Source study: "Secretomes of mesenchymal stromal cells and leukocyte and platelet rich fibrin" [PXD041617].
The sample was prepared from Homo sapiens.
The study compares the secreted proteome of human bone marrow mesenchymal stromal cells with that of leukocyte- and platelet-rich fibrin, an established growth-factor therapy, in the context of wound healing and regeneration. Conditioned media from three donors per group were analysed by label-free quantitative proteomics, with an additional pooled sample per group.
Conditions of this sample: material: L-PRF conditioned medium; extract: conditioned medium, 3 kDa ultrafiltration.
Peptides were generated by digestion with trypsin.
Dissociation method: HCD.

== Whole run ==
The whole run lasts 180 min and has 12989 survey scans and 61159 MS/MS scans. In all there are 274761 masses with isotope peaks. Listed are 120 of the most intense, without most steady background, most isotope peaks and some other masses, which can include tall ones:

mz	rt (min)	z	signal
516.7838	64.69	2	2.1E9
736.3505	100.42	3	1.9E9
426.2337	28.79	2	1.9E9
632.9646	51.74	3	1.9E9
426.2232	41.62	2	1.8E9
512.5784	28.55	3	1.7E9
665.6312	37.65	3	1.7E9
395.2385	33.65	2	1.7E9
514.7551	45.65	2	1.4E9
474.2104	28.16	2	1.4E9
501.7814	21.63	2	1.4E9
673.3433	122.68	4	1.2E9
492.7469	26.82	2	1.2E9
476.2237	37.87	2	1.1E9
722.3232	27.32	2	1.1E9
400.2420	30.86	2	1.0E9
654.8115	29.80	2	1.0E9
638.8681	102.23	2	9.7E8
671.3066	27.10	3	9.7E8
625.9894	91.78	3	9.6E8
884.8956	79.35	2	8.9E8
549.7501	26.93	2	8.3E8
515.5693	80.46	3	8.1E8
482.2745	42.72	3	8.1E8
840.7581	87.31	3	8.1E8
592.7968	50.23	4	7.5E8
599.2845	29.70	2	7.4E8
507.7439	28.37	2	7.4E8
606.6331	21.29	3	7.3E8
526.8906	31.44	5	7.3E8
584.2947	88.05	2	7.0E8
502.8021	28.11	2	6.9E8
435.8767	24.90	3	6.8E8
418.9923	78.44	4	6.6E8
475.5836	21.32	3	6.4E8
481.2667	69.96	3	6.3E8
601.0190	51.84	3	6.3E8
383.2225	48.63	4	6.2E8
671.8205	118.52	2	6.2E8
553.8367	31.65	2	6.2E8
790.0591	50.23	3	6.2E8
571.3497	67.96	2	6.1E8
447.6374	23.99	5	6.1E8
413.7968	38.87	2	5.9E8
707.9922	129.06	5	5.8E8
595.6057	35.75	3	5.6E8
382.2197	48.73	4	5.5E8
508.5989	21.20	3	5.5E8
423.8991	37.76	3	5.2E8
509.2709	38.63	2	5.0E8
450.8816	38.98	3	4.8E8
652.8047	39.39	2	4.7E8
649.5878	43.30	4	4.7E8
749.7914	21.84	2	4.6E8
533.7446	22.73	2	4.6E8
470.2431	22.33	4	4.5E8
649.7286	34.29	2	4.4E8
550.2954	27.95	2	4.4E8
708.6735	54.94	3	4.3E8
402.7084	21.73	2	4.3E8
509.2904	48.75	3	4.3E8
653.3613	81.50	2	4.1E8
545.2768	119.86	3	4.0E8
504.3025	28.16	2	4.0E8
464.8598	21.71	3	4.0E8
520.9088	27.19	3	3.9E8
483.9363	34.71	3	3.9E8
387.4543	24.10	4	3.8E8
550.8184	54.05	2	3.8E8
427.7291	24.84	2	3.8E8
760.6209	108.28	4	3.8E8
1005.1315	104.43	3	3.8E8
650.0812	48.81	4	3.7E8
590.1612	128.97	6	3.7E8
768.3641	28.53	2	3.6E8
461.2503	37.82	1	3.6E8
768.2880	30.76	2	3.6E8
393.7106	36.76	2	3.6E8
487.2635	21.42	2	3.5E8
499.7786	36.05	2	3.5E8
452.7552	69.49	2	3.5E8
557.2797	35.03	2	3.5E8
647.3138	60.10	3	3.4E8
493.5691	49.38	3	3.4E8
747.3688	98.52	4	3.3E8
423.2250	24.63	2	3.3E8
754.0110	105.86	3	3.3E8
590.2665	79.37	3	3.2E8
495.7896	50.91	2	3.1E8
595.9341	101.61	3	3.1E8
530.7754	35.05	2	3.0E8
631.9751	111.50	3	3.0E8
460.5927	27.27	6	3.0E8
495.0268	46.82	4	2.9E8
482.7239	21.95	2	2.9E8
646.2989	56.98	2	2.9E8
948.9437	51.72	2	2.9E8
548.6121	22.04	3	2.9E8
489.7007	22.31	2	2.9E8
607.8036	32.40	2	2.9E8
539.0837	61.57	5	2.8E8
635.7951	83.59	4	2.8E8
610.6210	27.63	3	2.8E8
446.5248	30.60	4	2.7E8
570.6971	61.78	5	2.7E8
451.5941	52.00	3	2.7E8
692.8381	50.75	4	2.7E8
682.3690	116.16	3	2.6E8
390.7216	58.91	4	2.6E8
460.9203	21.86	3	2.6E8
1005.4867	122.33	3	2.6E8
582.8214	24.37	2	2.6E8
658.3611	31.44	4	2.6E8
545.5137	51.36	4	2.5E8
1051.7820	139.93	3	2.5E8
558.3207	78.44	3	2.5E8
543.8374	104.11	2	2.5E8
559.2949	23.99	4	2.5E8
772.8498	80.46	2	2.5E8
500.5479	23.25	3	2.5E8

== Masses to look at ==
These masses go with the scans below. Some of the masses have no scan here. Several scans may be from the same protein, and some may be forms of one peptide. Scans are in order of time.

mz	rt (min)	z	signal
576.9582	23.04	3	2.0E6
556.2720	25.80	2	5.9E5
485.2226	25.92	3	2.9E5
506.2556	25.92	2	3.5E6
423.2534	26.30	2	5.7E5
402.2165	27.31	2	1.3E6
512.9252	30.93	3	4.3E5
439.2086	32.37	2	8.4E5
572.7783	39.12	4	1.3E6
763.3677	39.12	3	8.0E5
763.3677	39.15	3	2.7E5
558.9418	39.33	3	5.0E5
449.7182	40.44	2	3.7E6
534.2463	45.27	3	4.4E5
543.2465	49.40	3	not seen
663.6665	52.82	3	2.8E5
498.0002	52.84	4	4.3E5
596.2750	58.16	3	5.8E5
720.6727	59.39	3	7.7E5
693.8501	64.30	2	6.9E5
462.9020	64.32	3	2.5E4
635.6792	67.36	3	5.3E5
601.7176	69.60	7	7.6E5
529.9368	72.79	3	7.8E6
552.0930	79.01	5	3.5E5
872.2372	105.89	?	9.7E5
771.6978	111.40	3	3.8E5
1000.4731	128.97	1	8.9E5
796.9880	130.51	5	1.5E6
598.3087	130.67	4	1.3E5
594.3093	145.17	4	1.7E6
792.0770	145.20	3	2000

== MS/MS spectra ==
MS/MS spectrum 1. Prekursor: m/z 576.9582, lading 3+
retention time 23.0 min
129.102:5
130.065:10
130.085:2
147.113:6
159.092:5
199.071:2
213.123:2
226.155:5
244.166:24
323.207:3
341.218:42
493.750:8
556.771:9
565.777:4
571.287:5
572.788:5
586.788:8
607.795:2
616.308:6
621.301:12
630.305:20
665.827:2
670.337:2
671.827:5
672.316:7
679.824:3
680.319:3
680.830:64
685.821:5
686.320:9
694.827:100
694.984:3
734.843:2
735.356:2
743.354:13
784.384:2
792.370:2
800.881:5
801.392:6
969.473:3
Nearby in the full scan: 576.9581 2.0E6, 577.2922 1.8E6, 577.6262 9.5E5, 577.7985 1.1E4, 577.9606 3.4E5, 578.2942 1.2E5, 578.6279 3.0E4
Fragment matches: 147.113 = y1 +K | 244.166 = y2 +P | 341.218 = y3 +P | 493.750 = b8(2+) | 586.788 = b9(2+) +W | 630.305 = b10(2+) +S | 694.827 = b11(2+) +E | 743.354 = b12(2+) +P | 129.102 = y1-18 | 130.085 = y1-17 | 226.155 = y2-18 | 323.207 = y3-18 | 784.384 = b6-17 | 969.473 = b8-17 | 621.301 = b10-18(2+) | 685.821 = b11-18(2+) | 686.320 = b11-17(2+) | 734.843 = b12-17(2+) | 571.287 = parent-17(3+) | 159.092 = imm W
Interpretation: RITC[Carbamidomethyl]RNGQWSEPPK (prob. 0.99)
Protein: Complement factor H (CFH, P08603) (or a close relative)

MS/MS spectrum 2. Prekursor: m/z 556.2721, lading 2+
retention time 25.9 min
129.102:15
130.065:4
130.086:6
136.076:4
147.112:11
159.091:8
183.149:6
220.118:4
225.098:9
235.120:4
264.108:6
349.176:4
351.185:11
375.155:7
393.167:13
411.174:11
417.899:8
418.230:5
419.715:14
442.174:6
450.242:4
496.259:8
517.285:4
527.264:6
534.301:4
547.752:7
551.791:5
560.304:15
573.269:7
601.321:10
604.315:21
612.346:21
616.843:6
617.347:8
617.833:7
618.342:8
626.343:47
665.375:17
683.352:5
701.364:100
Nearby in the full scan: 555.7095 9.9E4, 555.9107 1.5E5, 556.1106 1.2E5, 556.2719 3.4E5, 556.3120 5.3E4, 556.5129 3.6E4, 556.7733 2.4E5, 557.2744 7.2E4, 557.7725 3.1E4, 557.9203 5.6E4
Fragment matches: 147.112 = y1 +K | 604.315 = y5 | 701.364 = y6 +P | 351.185 = y6(2+) | 419.715 = y7(2+) +H | 411.174 = b3 +WSH | 129.102 = y1-18 | 130.086 = y1-17 | 683.352 = y6-18 | 393.167 = b3-18 | 547.752 = parent-17(2+) | 225.098 = internal-SH | 235.120 = internal-HP | 442.174 = internal-PPSC[Carbamidomethyl] | 159.091 = imm W
Interpretation: WSHPPSC[Carbamidomethyl]IK (prob. 0.99)
Protein: Complement factor H (CFH, P08603)

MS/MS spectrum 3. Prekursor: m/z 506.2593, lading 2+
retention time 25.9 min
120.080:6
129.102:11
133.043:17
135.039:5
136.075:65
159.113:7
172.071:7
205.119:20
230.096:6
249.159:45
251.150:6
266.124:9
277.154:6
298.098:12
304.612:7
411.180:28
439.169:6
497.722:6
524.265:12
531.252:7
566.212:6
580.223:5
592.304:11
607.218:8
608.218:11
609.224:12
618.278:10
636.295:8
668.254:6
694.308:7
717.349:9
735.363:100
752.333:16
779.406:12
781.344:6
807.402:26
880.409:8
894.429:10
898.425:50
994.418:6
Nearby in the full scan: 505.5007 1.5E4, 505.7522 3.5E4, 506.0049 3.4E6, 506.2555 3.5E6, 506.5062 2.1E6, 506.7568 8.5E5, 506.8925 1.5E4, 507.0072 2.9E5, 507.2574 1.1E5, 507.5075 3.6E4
Fragment matches: 205.119 = y2 +SV | 735.363 = y7 | 898.425 = y8 +Y | 277.154 = b2 +LY | 807.402 = b7 | 894.429 = b8 +S | 717.349 = y7-18 | 880.409 = y8-18 | 249.159 = a2 | 779.406 = a7 | 136.075 = imm Y
Interpretation: LYSRTGESV (prob. 0.98)
Protein: Complement factor H (CFH, P08603)

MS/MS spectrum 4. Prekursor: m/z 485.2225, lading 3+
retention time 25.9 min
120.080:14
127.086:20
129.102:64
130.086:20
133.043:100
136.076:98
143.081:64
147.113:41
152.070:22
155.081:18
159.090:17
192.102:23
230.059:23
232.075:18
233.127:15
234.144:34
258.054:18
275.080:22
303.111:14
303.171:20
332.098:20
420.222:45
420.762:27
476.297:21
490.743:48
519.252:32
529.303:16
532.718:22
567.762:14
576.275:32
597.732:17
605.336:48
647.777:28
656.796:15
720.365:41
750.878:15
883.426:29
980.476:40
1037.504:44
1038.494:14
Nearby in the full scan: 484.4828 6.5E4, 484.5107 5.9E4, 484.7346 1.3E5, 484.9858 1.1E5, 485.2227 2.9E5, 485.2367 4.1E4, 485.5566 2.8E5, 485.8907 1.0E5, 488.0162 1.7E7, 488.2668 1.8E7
Fragment matches: 147.113 = y1 +K | 234.144 = y2 +S | 420.222 = y3 +W | 605.336 = y5 +GK | 303.171 = y5(2+) | 720.365 = y6 +D | 883.426 = y7 +Y | 980.476 = y8 +P | 490.743 = y8(2+) | 1037.504 = y9 +G | 519.252 = y9(2+) | 576.275 = y10(2+) +N | 143.081 = b2 +AA | 303.111 = b3 +C[Carbamidomethyl] | 129.102 = y1-18 | 130.086 = y1-17 | 567.762 = y10-17(2+) | 647.777 = y11-17(2+) | 127.086 = internal-GP-28 | 155.081 = internal-GP | 232.075 = internal-AC[Carbamidomethyl] | 275.080 = internal-C[Carbamidomethyl]N | 133.043 = imm C(cam) | 136.076 = imm Y | 159.090 = imm W
Interpretation: AAC[Carbamidomethyl]NGPYDGKWSK (prob. 0.99)
Protein: a variant or close relative of Glyoxalase domain-containing protein 4 (GLOD4, Q9HC38)

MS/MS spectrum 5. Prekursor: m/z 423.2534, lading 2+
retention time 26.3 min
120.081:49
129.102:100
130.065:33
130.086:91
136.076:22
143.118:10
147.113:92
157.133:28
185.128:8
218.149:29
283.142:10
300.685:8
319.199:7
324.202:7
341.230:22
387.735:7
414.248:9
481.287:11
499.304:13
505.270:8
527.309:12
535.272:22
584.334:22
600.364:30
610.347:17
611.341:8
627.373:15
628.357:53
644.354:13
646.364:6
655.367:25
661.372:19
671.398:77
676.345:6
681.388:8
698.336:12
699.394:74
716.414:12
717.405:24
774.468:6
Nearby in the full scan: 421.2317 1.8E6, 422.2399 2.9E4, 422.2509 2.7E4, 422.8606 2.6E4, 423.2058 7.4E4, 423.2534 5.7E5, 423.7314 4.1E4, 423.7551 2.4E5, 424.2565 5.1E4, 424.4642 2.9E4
Fragment matches: 147.113 = y1 +K | 218.149 = y2 +A | 319.199 = y3 +T | 505.270 = y4 +W | 661.372 = y5 +R | 774.468 = y6 +L | 387.735 = y6(2+) | 185.128 = b2 +AL | 341.230 = b3 +R | 527.309 = b4 +W | 628.357 = b5 +T | 699.394 = b6 +A | 129.102 = y1-18 | 130.086 = y1-17 | 644.354 = y5-17 | 324.202 = b3-17 | 610.347 = b5-18 | 611.341 = b5-17 | 681.388 = b6-18 | 157.133 = a2 | 600.364 = a5 | 671.398 = a6 | 414.248 = parent-18(2+)
Interpretation: ALRWTAK (prob. 0.99)
Protein: Complement factor H (CFH, P08603) (or a close relative)

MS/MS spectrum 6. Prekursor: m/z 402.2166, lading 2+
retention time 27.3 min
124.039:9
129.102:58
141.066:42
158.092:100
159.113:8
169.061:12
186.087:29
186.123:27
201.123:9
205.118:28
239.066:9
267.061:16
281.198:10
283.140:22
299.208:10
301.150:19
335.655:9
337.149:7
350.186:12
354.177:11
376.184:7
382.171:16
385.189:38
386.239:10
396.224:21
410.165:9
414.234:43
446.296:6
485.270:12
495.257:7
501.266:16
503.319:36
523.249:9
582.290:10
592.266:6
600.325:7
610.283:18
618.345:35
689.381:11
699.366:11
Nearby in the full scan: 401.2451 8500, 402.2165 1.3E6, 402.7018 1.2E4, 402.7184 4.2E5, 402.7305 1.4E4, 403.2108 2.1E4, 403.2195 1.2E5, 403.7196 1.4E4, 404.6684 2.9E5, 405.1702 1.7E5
Fragment matches: 205.118 = y2 +SV | 446.296 = y4 +KL | 503.319 = y5 +G | 618.345 = y6 +D | 689.381 = y7 +A | 186.087 = b2 +NA | 169.061 = b2-17 | 582.290 = b6-17 | 158.092 = a2 | 299.208 = internal-GKL | 301.150 = internal-DGK | 386.239 = internal-GKLS | 414.234 = internal-DGKL
Interpretation: NADGKLSV (prob. 0.99)
Protein: Costars family protein ABRACL (ABRACL, Q9P1F3)

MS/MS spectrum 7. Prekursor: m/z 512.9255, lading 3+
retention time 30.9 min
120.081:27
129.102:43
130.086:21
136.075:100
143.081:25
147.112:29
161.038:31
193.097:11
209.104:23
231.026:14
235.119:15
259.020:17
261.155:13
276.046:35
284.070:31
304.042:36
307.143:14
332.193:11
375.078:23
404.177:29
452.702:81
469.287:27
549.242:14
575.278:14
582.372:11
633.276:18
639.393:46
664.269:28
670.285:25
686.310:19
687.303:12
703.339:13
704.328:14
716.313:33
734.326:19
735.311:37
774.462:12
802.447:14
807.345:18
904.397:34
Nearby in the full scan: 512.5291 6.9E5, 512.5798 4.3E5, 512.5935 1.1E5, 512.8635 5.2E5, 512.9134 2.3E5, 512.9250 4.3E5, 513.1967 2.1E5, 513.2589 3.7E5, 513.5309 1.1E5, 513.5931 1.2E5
Fragment matches: 147.112 = y1 +K | 307.143 = y2 +C[Carbamidomethyl] | 549.242 = y4 +NQ | 664.269 = y5 +D | 735.311 = y6 +A | 469.287 = b4 | 582.372 = b5 +L | 639.393 = b6 +G | 802.447 = b7 +Y | 129.102 = y1-18 | 130.086 = y1-17 | 774.462 = a7 | 136.075 = imm Y
Interpretation: QRALLGYADNQC[Carbamidomethyl]K (prob. 0.99)
Protein: Glyoxalase domain-containing protein 4 (GLOD4, Q9HC38)

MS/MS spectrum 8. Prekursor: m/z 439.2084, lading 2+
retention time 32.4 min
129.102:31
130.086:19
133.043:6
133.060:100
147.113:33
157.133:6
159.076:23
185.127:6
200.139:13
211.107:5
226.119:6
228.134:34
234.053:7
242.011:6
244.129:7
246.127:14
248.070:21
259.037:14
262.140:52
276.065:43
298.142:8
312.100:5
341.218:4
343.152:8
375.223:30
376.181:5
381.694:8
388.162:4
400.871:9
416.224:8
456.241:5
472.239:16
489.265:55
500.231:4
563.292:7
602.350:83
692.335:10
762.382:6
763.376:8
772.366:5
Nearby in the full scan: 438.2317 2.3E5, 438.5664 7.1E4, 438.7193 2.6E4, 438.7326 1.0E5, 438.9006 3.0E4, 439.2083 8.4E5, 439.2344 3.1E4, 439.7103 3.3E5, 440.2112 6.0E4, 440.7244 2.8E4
Fragment matches: 147.113 = y1 +K | 262.140 = y2 +D | 375.223 = y3 +L | 489.265 = y4 +N | 602.350 = y5 +L | 762.382 = y6 +C[Carbamidomethyl] | 381.694 = y6(2+) | 276.065 = b2 +DC[Carbamidomethyl] | 129.102 = y1-18 | 130.086 = y1-17 | 244.129 = y2-18 | 472.239 = y4-17 | 248.070 = a2 | 200.139 = internal-LN-28 | 228.134 = internal-LN | 341.218 = internal-LNL | 388.162 = internal-C[Carbamidomethyl]LN | 456.241 = internal-LNLD | 133.043 = imm C(cam)
Interpretation: DC[Carbamidomethyl]LNLDK (prob. 0.99)
Protein: Receptor-type tyrosine-protein phosphatase C (PTPRC, P08575)

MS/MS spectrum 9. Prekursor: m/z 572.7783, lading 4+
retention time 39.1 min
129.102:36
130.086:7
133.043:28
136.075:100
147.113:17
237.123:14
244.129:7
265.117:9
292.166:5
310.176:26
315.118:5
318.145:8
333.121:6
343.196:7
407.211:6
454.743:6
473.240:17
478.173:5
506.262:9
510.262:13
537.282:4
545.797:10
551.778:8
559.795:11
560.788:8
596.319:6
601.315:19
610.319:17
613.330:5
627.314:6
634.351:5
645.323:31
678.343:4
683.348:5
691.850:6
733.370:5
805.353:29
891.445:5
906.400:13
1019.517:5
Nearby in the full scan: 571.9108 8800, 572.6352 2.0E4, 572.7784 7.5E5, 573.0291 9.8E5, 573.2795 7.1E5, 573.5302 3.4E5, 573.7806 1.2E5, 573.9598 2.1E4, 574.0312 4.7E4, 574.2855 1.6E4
Fragment matches: 147.113 = y1 +K | 310.176 = y2 +Y | 473.240 = y3 +Y | 237.123 = y3(2+) | 645.323 = y5 +AT | 805.353 = y6 +C[Carbamidomethyl] | 906.400 = y7 +T | 244.129 = b2 +KD | 343.196 = b3 +V | 506.262 = b4 +Y | 634.351 = b5 +K | 1019.517 = b9 | 510.262 = b9(2+) | 559.795 = b10(2+) +V | 610.319 = b11(2+) +T | 407.211 = b11(3+) | 691.850 = b12(2+) +Y | 129.102 = y1-18 | 130.086 = y1-17 | 292.166 = y2-18 | 627.314 = y5-18 | 601.315 = b11-18(2+) | 733.370 = b13-18(2+) | 265.117 = internal-TY | 333.121 = internal-TC[Carbamidomethyl]A | 133.043 = imm C(cam) | 136.075 = imm Y
Interpretation: KDVYKAGEQVTYTC[Carbamidomethyl]ATYYK (prob. 0.99)
Protein: Complement factor H (CFH, P08603)

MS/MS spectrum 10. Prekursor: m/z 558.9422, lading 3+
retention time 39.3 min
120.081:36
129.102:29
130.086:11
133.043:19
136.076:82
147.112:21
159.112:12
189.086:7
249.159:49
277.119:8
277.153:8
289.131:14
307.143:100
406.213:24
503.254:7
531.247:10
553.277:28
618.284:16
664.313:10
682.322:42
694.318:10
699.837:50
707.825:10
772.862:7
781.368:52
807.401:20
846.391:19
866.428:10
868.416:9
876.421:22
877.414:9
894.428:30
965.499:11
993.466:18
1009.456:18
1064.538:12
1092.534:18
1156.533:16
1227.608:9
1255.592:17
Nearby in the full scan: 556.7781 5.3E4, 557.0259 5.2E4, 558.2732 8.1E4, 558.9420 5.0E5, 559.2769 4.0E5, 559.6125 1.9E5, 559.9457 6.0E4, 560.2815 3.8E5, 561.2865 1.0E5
Compared with scan 3, the neutral mass is about 663.30 Da heavier. Shared peaks include scan 3's b2, b7 and b8. Shifted by that mass: that scan's y2 to 868.416 (y7 here).
Fragment matches: 147.112 = y1 +K | 307.143 = y2 +C[Carbamidomethyl] | 406.213 = y3 +V | 553.277 = y4 +F | 682.322 = y5 +E | 868.416 = y7 +SV | 699.837 = y12(2+) | 781.368 = y13(2+) +Y | 277.153 = b2 +LY | 807.401 = b7 | 894.428 = b8 +S | 129.102 = y1-18 | 130.086 = y1-17 | 289.131 = y2-18 | 664.313 = y5-18 | 772.862 = y13-17(2+) | 503.254 = b4-17 | 876.421 = b8-18 | 877.414 = b8-17 | 249.159 = a2 | 277.119 = internal-EF | 120.081 = imm F | 133.043 = imm C(cam) | 136.076 = imm Y
Interpretation: LYSRTGESVEFVC[Carbamidomethyl]K (prob. 0.99)
Protein: Complement factor H (CFH, P08603)

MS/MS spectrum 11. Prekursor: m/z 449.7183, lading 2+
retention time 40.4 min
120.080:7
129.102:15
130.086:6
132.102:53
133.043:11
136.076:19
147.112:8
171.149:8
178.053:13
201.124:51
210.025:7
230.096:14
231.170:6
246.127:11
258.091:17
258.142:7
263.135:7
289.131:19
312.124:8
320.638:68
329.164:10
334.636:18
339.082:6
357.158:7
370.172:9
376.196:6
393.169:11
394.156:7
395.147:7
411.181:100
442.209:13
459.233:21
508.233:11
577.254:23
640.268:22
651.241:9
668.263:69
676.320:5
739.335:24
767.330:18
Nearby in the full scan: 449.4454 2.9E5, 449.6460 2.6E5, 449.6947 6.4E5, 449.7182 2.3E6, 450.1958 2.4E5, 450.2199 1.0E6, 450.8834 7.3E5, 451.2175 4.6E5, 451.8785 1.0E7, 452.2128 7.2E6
Fragment matches: 132.102 = y1 +I | 231.170 = y2 +V | 411.181 = b3 +C[Carbamidomethyl]LH | 508.233 = b4 +P | 668.263 = b5 +C[Carbamidomethyl] | 334.636 = b5(2+) | 767.330 = b6 +V | 393.169 = b3-18 | 133.043 = a1 | 246.127 = a2 | 640.268 = a5 | 739.335 = a6 | 230.096 = internal-PC[Carbamidomethyl]-28 | 258.091 = internal-PC[Carbamidomethyl] | 357.158 = internal-PC[Carbamidomethyl]V | 395.147 = internal-HPC[Carbamidomethyl]
Interpretation: C[Carbamidomethyl]LHPC[Carbamidomethyl]VI (prob. 0.90)
Protein: Complement factor H (CFH, P08603) (or a close relative)

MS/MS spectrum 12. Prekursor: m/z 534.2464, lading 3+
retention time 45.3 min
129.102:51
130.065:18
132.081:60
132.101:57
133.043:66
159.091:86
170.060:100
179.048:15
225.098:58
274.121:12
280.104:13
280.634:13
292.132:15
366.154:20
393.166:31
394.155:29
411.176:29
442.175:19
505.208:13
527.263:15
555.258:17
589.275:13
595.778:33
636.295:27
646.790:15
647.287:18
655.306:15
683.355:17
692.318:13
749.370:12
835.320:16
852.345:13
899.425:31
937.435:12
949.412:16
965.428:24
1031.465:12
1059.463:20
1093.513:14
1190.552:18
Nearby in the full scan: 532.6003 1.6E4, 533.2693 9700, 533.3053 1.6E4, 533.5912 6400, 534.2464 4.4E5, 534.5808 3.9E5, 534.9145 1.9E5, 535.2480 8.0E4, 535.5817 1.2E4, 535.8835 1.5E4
Against scan 2, the neutral mass is about 489.19 Da heavier. The peaks in common include that scan's b3. Shifted by that mass, divided by the ion's charge: that scan's y1 to 636.295 (y5 here), y6 to 1190.552 (y10 here), y6(2+) to 595.778 (y10(2+) here).
Fragment matches: 132.101 = y1 +L | 292.132 = y2 +C[Carbamidomethyl] | 636.295 = y5 +KTD | 1190.552 = y10 | 595.778 = y10(2+) | 274.121 = b2 +WS | 411.176 = b3 +H | 692.318 = b6 +PPS | 852.345 = b7 +C[Carbamidomethyl] | 965.428 = b8 +I | 1093.513 = b9 +K | 655.306 = b11(2+) +TD | 393.166 = b3-18 | 589.275 = b10-17(2+) | 646.790 = b11-17(2+) | 937.435 = a8 | 442.175 = internal-PPSC[Carbamidomethyl] | 505.208 = internal-KTDC[Carbamidomethyl] | 555.258 = internal-PPSC[Carbamidomethyl]I | 683.355 = internal-PPSC[Carbamidomethyl]IK | 133.043 = imm C(cam) | 159.091 = imm W | 647.287 = b11-17(2+) M+1
Interpretation: WSHPPSC[Carbamidomethyl]IKTDC[Carbamidomethyl]L (prob. 0.99)
Protein: Complement factor H (CFH, P08603)

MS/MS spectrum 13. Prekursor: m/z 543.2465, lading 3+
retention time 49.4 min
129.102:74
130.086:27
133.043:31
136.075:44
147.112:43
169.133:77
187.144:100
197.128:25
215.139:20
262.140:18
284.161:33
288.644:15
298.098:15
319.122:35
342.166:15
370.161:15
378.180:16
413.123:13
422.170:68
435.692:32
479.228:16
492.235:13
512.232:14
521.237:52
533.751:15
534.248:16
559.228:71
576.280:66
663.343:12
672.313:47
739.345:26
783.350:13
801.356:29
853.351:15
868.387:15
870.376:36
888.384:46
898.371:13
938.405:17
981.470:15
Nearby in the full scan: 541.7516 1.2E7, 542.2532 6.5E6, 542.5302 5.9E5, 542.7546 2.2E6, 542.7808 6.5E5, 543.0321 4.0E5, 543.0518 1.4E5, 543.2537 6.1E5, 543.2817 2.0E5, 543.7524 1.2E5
Fragment matches: 147.112 = y1 +K | 378.180 = y3 +C[Carbamidomethyl]A | 479.228 = y4 +T | 576.280 = y5 +P | 288.644 = y5(2+) | 739.345 = y6 +Y | 868.387 = y7 +E | 981.470 = y8 +L | 129.102 = y1-18 | 130.086 = y1-17 | 133.043 = a1 | 319.122 = a2 | 136.075 = imm Y
Interpretation: C[Carbamidomethyl]WDGKLEYPTC[Carbamidomethyl]AK (prob. 0.99)
Protein: Complement factor H (CFH, P08603) (or a close relative)

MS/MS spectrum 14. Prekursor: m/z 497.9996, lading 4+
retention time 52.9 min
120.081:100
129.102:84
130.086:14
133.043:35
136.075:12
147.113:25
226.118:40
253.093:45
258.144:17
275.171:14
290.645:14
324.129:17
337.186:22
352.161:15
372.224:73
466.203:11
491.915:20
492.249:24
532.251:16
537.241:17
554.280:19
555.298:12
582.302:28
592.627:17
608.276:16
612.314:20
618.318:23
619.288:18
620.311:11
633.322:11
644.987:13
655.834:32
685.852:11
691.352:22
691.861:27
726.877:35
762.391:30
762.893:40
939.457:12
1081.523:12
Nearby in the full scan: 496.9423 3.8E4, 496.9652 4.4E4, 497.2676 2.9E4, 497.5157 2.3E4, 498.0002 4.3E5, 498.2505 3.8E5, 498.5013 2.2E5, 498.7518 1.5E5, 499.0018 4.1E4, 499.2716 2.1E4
Fragment matches: 147.113 = y1 +K | 275.171 = y2 +Q | 372.224 = y3 +P | 532.251 = y4 +C[Carbamidomethyl] | 619.288 = y5 +S | 582.302 = y10(2+) | 655.834 = y11(2+) +F | 691.352 = y12(2+) +A | 726.877 = y13(2+) +A | 762.391 = y14(2+) +A | 554.280 = y15(3+) +H | 592.627 = y16(3+) +D | 466.203 = b5 | 537.241 = b6 +A | 608.276 = b7 +A | 612.314 = b13(2+) | 685.852 = b14(2+) +F | 129.102 = y1-18 | 130.086 = y1-17 | 258.144 = y2-17 | 226.118 = internal-PQ | 253.093 = internal-DH | 324.129 = internal-DHA | 352.161 = internal-VDH | 120.081 = imm F | 133.043 = imm C(cam) | 762.893 = y14(2+) M+1
Interpretation: GGVDHAAAFGRIAFSC[Carbamidomethyl]PQK (prob. 0.99)
Protein: Glyoxalase domain-containing protein 4 (GLOD4, Q9HC38)

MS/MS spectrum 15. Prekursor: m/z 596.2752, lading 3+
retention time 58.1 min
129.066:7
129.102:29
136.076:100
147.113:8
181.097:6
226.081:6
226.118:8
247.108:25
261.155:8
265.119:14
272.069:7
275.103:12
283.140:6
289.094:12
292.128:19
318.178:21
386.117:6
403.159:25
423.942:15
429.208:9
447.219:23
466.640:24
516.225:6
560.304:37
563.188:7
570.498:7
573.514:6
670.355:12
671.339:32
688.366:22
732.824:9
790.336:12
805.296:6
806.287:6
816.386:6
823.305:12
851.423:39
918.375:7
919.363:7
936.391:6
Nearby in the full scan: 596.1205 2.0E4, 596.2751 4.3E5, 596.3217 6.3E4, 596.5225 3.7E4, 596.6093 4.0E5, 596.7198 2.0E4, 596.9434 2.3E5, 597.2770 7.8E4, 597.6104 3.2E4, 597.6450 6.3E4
Fragment matches: 147.113 = y1 +K | 261.155 = y2 +N | 318.178 = y3 +G | 447.219 = y4 +E | 560.304 = y5 +L | 688.366 = y6 +Q | 851.423 = y7 +Y | 823.305 = b6 | 936.391 = b7 +L | 129.102 = y1-18 | 429.208 = y4-18 | 670.355 = y6-18 | 671.339 = y6-17 | 275.103 = b2-18 | 403.159 = b3-18 | 563.188 = b4-18 | 805.296 = b6-18 | 806.287 = b6-17 | 918.375 = b7-18 | 919.363 = b7-17 | 265.119 = a2 | 289.094 = internal-QC[Carbamidomethyl] | 292.128 = internal-YQ | 516.225 = internal-C[Carbamidomethyl]QNL | 136.076 = imm Y
Interpretation: EYQC[Carbamidomethyl]QNLYQLEGNK (prob. 0.99)
Protein: Complement factor H (CFH, P08603) (or a close relative)

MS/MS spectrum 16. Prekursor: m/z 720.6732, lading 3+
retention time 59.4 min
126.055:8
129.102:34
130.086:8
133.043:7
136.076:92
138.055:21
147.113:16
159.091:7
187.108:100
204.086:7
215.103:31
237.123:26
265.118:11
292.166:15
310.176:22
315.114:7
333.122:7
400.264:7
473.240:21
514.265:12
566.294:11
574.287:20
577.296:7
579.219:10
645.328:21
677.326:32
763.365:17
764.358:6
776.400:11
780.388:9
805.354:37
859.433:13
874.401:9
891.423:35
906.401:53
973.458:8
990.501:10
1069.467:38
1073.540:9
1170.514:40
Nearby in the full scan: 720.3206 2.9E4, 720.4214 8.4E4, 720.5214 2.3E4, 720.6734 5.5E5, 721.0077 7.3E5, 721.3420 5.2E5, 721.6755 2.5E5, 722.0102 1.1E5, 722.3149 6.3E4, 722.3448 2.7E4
Compared with scan 9, the neutral mass is about 128.09 Da lighter. Shared peaks include scan 9's y1, y2, y3, y3(2+), y5, y6 and y7. Moved by the same mass: scan 9's b3 to 215.103 (b2 here), b9 to 891.423 (b8 here).
Fragment matches: 147.113 = y1 +K | 310.176 = y2 +Y | 473.240 = y3 +Y | 237.123 = y3(2+) | 574.287 = y4 +T | 645.328 = y5 +A | 805.354 = y6 +C[Carbamidomethyl] | 906.401 = y7 +T | 1069.467 = y8 +Y | 1170.514 = y9 +T | 973.458 = y16(2+) | 215.103 = b2 +DV | 577.296 = b5 +YKA | 763.365 = b7 +GE | 891.423 = b8 +Q | 990.501 = b9 +V | 129.102 = y1-18 | 130.086 = y1-17 | 292.166 = y2-18 | 874.401 = b8-17 | 187.108 = a2 | 265.118 = internal-TY | 315.114 = internal-TC[Carbamidomethyl]A-18 | 333.122 = internal-TC[Carbamidomethyl]A | 133.043 = imm C(cam) | 136.076 = imm Y
Interpretation: DVYKAGEQVTYTC[Carbamidomethyl]ATYYK (prob. 0.99)
Protein: Complement factor H (CFH, P08603)

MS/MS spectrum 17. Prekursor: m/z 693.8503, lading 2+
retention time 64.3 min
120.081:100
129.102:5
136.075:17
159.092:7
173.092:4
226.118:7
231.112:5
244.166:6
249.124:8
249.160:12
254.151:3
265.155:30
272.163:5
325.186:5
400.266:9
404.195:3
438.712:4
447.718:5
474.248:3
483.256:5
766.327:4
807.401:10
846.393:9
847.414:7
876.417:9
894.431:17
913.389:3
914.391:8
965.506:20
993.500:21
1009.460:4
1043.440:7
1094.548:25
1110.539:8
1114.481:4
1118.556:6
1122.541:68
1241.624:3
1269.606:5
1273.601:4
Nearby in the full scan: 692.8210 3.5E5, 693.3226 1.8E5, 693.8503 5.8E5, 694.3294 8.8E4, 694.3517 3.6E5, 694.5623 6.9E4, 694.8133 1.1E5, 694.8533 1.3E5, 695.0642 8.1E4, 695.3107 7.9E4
Relative to scan 10, this peptide measures about 288.12 Da lighter. Recurring here: scan 10's b7 and b8. Moved by the same mass: that scan's y4 to 265.155 (y2 here).
Fragment matches: 265.155 = y2 +FV | 1110.539 = y10 | 1273.601 = y11 +Y | 807.401 = b7 | 894.431 = b8 +S | 447.718 = b8(2+) | 993.500 = b9 +V | 1122.541 = b10 +E | 1269.606 = b11 +F | 876.417 = b8-18 | 438.712 = b8-18(2+) | 249.160 = a2 | 965.506 = a9 | 1094.548 = a10 | 120.081 = imm F | 136.075 = imm Y
Interpretation: LYSRTGESVEFV (prob. 0.99)
Protein: Complement factor H (CFH, P08603)

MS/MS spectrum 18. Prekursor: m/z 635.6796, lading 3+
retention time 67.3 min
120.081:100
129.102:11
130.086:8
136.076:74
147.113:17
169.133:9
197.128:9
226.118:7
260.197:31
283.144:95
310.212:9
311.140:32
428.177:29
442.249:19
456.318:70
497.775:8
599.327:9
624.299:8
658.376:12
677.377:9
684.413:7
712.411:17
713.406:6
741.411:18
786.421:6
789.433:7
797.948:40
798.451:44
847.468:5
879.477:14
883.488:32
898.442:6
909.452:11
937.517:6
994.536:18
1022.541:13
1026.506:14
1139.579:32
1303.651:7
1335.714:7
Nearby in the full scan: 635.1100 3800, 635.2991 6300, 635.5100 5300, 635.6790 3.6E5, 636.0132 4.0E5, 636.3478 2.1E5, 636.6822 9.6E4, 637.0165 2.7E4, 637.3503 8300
Fragment matches: 147.113 = y1 +K | 260.197 = y2 +L | 456.318 = y4 +PV | 658.376 = y6 +SD | 883.488 = y8 +PQ | 442.249 = y8(2+) | 677.377 = y12(2+) | 741.411 = y13(2+) +Q | 797.948 = y14(2+) +L | 879.477 = y15(2+) +Y | 311.140 = b2 +FY | 909.452 = b7 | 1022.541 = b8 +L | 129.102 = y1-18 | 130.086 = y1-17 | 789.433 = y14-17(2+) | 283.144 = a2 | 169.133 = internal-PV-28 | 197.128 = internal-PV | 226.118 = internal-PQ | 310.212 = internal-PVL | 428.177 = internal-PQSD | 624.299 = internal-PQSDPV | 120.081 = imm F | 136.076 = imm Y | 798.451 = y14(2+) M+1
Interpretation: FYLQNRSLPQSDPVLK (prob. 0.99)
Protein: Glyoxalase domain-containing protein 4 (GLOD4, Q9HC38)

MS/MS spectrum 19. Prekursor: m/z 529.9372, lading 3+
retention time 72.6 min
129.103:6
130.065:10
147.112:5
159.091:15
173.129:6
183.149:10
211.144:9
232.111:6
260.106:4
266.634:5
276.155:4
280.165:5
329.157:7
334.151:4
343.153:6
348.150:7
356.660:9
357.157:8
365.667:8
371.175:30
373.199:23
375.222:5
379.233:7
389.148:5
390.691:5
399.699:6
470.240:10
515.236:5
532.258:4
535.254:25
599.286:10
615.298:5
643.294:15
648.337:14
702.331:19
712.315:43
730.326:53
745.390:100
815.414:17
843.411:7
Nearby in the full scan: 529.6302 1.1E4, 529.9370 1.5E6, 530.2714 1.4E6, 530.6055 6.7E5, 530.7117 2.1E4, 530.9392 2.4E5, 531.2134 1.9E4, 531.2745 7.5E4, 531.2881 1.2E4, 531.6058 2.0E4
Fragment matches: 147.112 = y1 +K | 276.155 = y2 +E | 375.222 = y3 +V | 535.254 = y4 +C[Carbamidomethyl] | 648.337 = y5 +L | 745.390 = y6 +P | 373.199 = y6(2+) | 329.157 = b3 +DGR | 515.236 = b4 +W | 643.294 = b5 +Q | 730.326 = b6 +S | 365.667 = b6(2+) | 843.411 = b7 +I | 129.103 = y1-18 | 712.315 = b6-18 | 356.660 = b6-18(2+) | 357.157 = b6-17(2+) | 615.298 = a5 | 702.331 = a6 | 815.414 = a7 | 183.149 = internal-IP-28 | 211.144 = internal-IP | 232.111 = internal-C[Carbamidomethyl]V-28 | 260.106 = internal-C[Carbamidomethyl]V | 371.175 = internal-PLC[Carbamidomethyl] | 389.148 = internal-C[Carbamidomethyl]VE | 470.240 = internal-PLC[Carbamidomethyl]V | 599.286 = internal-PLC[Carbamidomethyl]VE | 159.091 = imm W
Interpretation: DGRWQSIPLC[Carbamidomethyl]VEK (prob. 0.99)
Protein: Complement factor H (CFH, P08603)

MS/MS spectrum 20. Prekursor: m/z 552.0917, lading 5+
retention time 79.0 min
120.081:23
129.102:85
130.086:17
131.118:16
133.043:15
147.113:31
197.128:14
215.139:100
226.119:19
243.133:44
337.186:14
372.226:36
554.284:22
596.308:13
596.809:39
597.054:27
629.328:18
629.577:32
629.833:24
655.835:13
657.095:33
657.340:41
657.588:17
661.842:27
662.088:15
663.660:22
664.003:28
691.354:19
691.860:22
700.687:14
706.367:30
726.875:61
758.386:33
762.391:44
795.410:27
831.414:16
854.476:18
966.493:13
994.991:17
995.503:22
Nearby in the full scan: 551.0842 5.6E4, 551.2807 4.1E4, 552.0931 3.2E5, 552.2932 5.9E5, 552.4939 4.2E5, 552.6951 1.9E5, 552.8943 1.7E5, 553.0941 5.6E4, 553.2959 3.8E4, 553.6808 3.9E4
Against scan 14, the neutral mass is about 767.45 Da heavier. The peaks in common include scan 14's y1, y3, y11(2+), y12(2+), y13(2+), y14(2+) and y15(3+).
Fragment matches: 147.113 = y1 +K | 372.226 = y3 +PQ | 655.835 = y11(2+) | 691.354 = y12(2+) +A | 726.875 = y13(2+) +A | 762.391 = y14(2+) +A | 554.284 = y15(3+) +H | 994.991 = y19(2+) | 663.660 = y19(3+) | 706.367 = y20(3+) +K | 758.386 = y22(3+) +GV | 243.133 = b2 +LE | 129.102 = y1-18 | 130.086 = y1-17 | 215.139 = a2 | 226.119 = internal-PQ | 120.081 = imm F | 133.043 = imm C(cam) | 691.860 = y12(2+) M+1
Interpretation: LELQGVKGGVDHAAAFGRIAFSC[Carbamidomethyl]PQK (prob. 0.90)
Protein: Glyoxalase domain-containing protein 4 (GLOD4, Q9HC38)

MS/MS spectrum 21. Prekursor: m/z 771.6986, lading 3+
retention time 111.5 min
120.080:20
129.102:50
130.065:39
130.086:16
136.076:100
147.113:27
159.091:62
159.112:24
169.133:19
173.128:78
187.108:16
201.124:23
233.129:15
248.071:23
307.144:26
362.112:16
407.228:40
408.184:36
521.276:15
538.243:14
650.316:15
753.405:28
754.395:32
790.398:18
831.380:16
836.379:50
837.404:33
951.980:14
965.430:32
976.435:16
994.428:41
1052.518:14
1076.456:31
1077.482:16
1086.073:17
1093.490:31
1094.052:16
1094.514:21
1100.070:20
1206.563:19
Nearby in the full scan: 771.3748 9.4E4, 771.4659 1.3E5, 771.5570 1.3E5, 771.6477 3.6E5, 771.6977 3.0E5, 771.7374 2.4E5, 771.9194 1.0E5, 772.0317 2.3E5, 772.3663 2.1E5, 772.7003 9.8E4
Fragment matches: 147.113 = y1 +K | 307.144 = y2 +C[Carbamidomethyl] | 408.184 = y3 +T | 521.276 = y4 +I | 650.316 = y5 +E | 836.379 = y7 +GE | 965.430 = y8 +E | 1093.490 = y9 +Q | 1206.563 = y10 +I | 187.108 = b2 +SV | 994.428 = b8 | 129.102 = y1-18 | 130.086 = y1-17 | 1076.456 = y9-17 | 538.243 = y9-18(2+) | 159.112 = a2 | 136.076 = imm Y
Interpretation: SVLC[Carbamidomethyl]QENYLIQEGEEITC[Carbamidomethyl]K (prob. 0.99)
Protein: Complement factor H (CFH, P08603)

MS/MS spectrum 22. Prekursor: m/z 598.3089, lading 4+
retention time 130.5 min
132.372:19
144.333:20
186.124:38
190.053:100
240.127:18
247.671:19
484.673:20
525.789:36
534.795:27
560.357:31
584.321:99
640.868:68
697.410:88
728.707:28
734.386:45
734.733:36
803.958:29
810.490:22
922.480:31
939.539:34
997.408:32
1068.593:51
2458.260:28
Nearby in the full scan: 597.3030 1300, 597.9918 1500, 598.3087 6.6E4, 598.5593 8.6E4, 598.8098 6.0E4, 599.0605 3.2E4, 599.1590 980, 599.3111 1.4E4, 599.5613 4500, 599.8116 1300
Fragment matches: 560.357 = y5 | 697.410 = y6 +H | 810.490 = y7 +I | 939.539 = y8 +E | 1068.593 = y9 +E | 534.795 = y9(2+) | 584.321 = y10(2+) +V | 640.868 = y11(2+) +L | 803.958 = y14(2+) +VNL | 734.386 = y19(3+) | 190.053 = b1 +[Acetyl]-M[Oxidation] | 997.408 = b8 | 525.789 = y9-18(2+)
Interpretation: [Acetyl]-M[Oxidation]NVDHEVNLLVEEIHRLGSK (prob. 0.99)
Protein: Costars family protein ABRACL (ABRACL, Q9P1F3)

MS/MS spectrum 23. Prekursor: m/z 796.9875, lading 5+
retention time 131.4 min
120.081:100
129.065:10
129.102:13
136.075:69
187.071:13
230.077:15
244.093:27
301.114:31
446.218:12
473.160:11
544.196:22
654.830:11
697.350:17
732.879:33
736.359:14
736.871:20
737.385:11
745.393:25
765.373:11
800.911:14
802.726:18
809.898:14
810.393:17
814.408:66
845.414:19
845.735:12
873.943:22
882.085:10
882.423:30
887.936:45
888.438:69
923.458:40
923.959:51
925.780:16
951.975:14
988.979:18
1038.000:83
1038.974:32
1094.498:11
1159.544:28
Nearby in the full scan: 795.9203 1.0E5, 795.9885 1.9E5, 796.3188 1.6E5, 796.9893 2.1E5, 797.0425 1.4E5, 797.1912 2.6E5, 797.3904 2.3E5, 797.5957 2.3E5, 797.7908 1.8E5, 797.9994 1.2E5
Fragment matches: 745.393 = y6 | 988.979 = y16(2+) | 697.350 = y17(3+) +I | 925.780 = y23(3+) | 129.102 = y1-18 | 136.075 = imm Y
Interpretation: VSVLC[Carbamidomethyl]QENYLIQEGEEITC[Carbamidomethyl]KDGRWQSIPLC[Carbamidomethyl]VEK (prob. 0.60)
Protein: Complement factor H (CFH, P08603), if the peptide is right

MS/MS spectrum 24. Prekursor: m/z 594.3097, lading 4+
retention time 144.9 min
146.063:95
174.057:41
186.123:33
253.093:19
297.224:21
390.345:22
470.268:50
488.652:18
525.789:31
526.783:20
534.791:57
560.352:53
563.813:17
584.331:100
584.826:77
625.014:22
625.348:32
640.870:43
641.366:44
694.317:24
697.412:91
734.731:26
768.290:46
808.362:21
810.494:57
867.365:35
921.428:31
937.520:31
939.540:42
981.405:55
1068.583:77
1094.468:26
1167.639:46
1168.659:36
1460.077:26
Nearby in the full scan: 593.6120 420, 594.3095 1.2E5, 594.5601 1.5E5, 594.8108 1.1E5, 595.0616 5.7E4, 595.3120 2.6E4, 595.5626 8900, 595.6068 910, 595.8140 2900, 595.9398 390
Compared with scan 22, this peptide measures about 16.00 Da lighter. Shared peaks include that scan's y5, y6, y7, y8, y9, y9(2+), y10(2+) and y11(2+). Shifted by that mass: that scan's b1 to 174.057, b8 to 981.405.
Fragment matches: 560.352 = y5 | 697.412 = y6 +H | 810.494 = y7 +I | 939.540 = y8 +E | 470.268 = y8(2+) | 1068.583 = y9 +E | 534.791 = y9(2+) | 1167.639 = y10 +V | 584.331 = y10(2+) | 640.870 = y11(2+) +L | 625.014 = y16(3+) | 174.057 = b1 +[Acetyl]-M | 768.290 = b6 | 867.365 = b7 +V | 981.405 = b8 +N | 525.789 = y9-18(2+) | 146.063 = a1 | 253.093 = internal-DH | 625.348 = y16(3+) M+1 | 641.366 = y11(2+) M+1
Interpretation: [Acetyl]-MNVDHEVNLLVEEIHRLGSK (prob. 0.99)
Protein: Costars family protein ABRACL (ABRACL, Q9P1F3)

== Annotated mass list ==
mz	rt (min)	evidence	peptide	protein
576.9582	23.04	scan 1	RITC[Carbamidomethyl]RNGQWSEPPK	CFH (or a close relative)
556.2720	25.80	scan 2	WSHPPSC[Carbamidomethyl]IK	CFH
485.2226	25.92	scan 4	AAC[Carbamidomethyl]NGPYDGKWSK	a variant or close relative of GLOD4
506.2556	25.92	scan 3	LYSRTGESV	CFH
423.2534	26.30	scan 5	ALRWTAK	CFH (or a close relative)
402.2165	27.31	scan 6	NADGKLSV	ABRACL
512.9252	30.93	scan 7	QRALLGYADNQC[Carbamidomethyl]K	GLOD4
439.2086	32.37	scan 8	DC[Carbamidomethyl]LNLDK	PTPRC
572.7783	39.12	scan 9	KDVYKAGEQVTYTC[Carbamidomethyl]ATYYK	CFH
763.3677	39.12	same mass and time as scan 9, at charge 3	KDVYKAGEQVTYTC[Carbamidomethyl]ATYYK	CFH
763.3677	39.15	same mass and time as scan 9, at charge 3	KDVYKAGEQVTYTC[Carbamidomethyl]ATYYK	CFH
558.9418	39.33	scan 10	LYSRTGESVEFVC[Carbamidomethyl]K	CFH
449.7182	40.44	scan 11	C[Carbamidomethyl]LHPC[Carbamidomethyl]VI	CFH (or a close relative)
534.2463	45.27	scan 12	WSHPPSC[Carbamidomethyl]IKTDC[Carbamidomethyl]L	CFH
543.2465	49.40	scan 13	C[Carbamidomethyl]WDGKLEYPTC[Carbamidomethyl]AK	CFH (or a close relative)
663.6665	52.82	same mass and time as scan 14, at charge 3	GGVDHAAAFGRIAFSC[Carbamidomethyl]PQK	GLOD4
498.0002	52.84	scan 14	GGVDHAAAFGRIAFSC[Carbamidomethyl]PQK	GLOD4
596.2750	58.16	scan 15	EYQC[Carbamidomethyl]QNLYQLEGNK	CFH (or a close relative)
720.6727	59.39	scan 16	DVYKAGEQVTYTC[Carbamidomethyl]ATYYK	CFH
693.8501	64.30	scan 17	LYSRTGESVEFV	CFH
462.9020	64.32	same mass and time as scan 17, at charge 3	LYSRTGESVEFV	CFH
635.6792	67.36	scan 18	FYLQNRSLPQSDPVLK	GLOD4
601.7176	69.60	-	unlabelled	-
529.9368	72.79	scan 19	DGRWQSIPLC[Carbamidomethyl]VEK	CFH
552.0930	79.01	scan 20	LELQGVKGGVDHAAAFGRIAFSC[Carbamidomethyl]PQK	GLOD4
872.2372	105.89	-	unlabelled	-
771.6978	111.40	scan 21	SVLC[Carbamidomethyl]QENYLIQEGEEITC[Carbamidomethyl]K	CFH
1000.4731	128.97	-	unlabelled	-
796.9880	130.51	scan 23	VSVLC[Carbamidomethyl]QENYLIQEGEEITC[Carbamidomethyl]KDGRWQSIPLC[Carbamidomethyl]VEK (uncertain)	CFH, if the peptide is right
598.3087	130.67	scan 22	[Acetyl]-M[Oxidation]NVDHEVNLLVEEIHRLGSK	ABRACL
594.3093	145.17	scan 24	[Acetyl]-MNVDHEVNLLVEEIHRLGSK	ABRACL
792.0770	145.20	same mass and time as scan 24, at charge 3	[Acetyl]-MNVDHEVNLLVEEIHRLGSK	ABRACL

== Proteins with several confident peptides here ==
- Scans 1, 2, 3, 5, 9, 10, 11, 12, 13, 15, 16, 17, 19 and 21: 14 peptides of Complement factor H (CFH, P08603). These scans cover residues 836-867, 978-990, 1005-1023, 1135-1169, 1180-1186, 1189-1202 and 1218-1230 of its 1231 residues. 5 of the peptides could also come from a close relative. Scan 23 may belong here too.
- Scans 4, 7, 14, 18 and 20: 5 peptides of Glyoxalase domain-containing protein 4 (GLOD4, Q9HC38) or of its close relatives.
- Scans 6, 22 and 24: 2 peptides of Costars family protein ABRACL (ABRACL, Q9P1F3). These scans cover residues 1-28 of its 81 residues.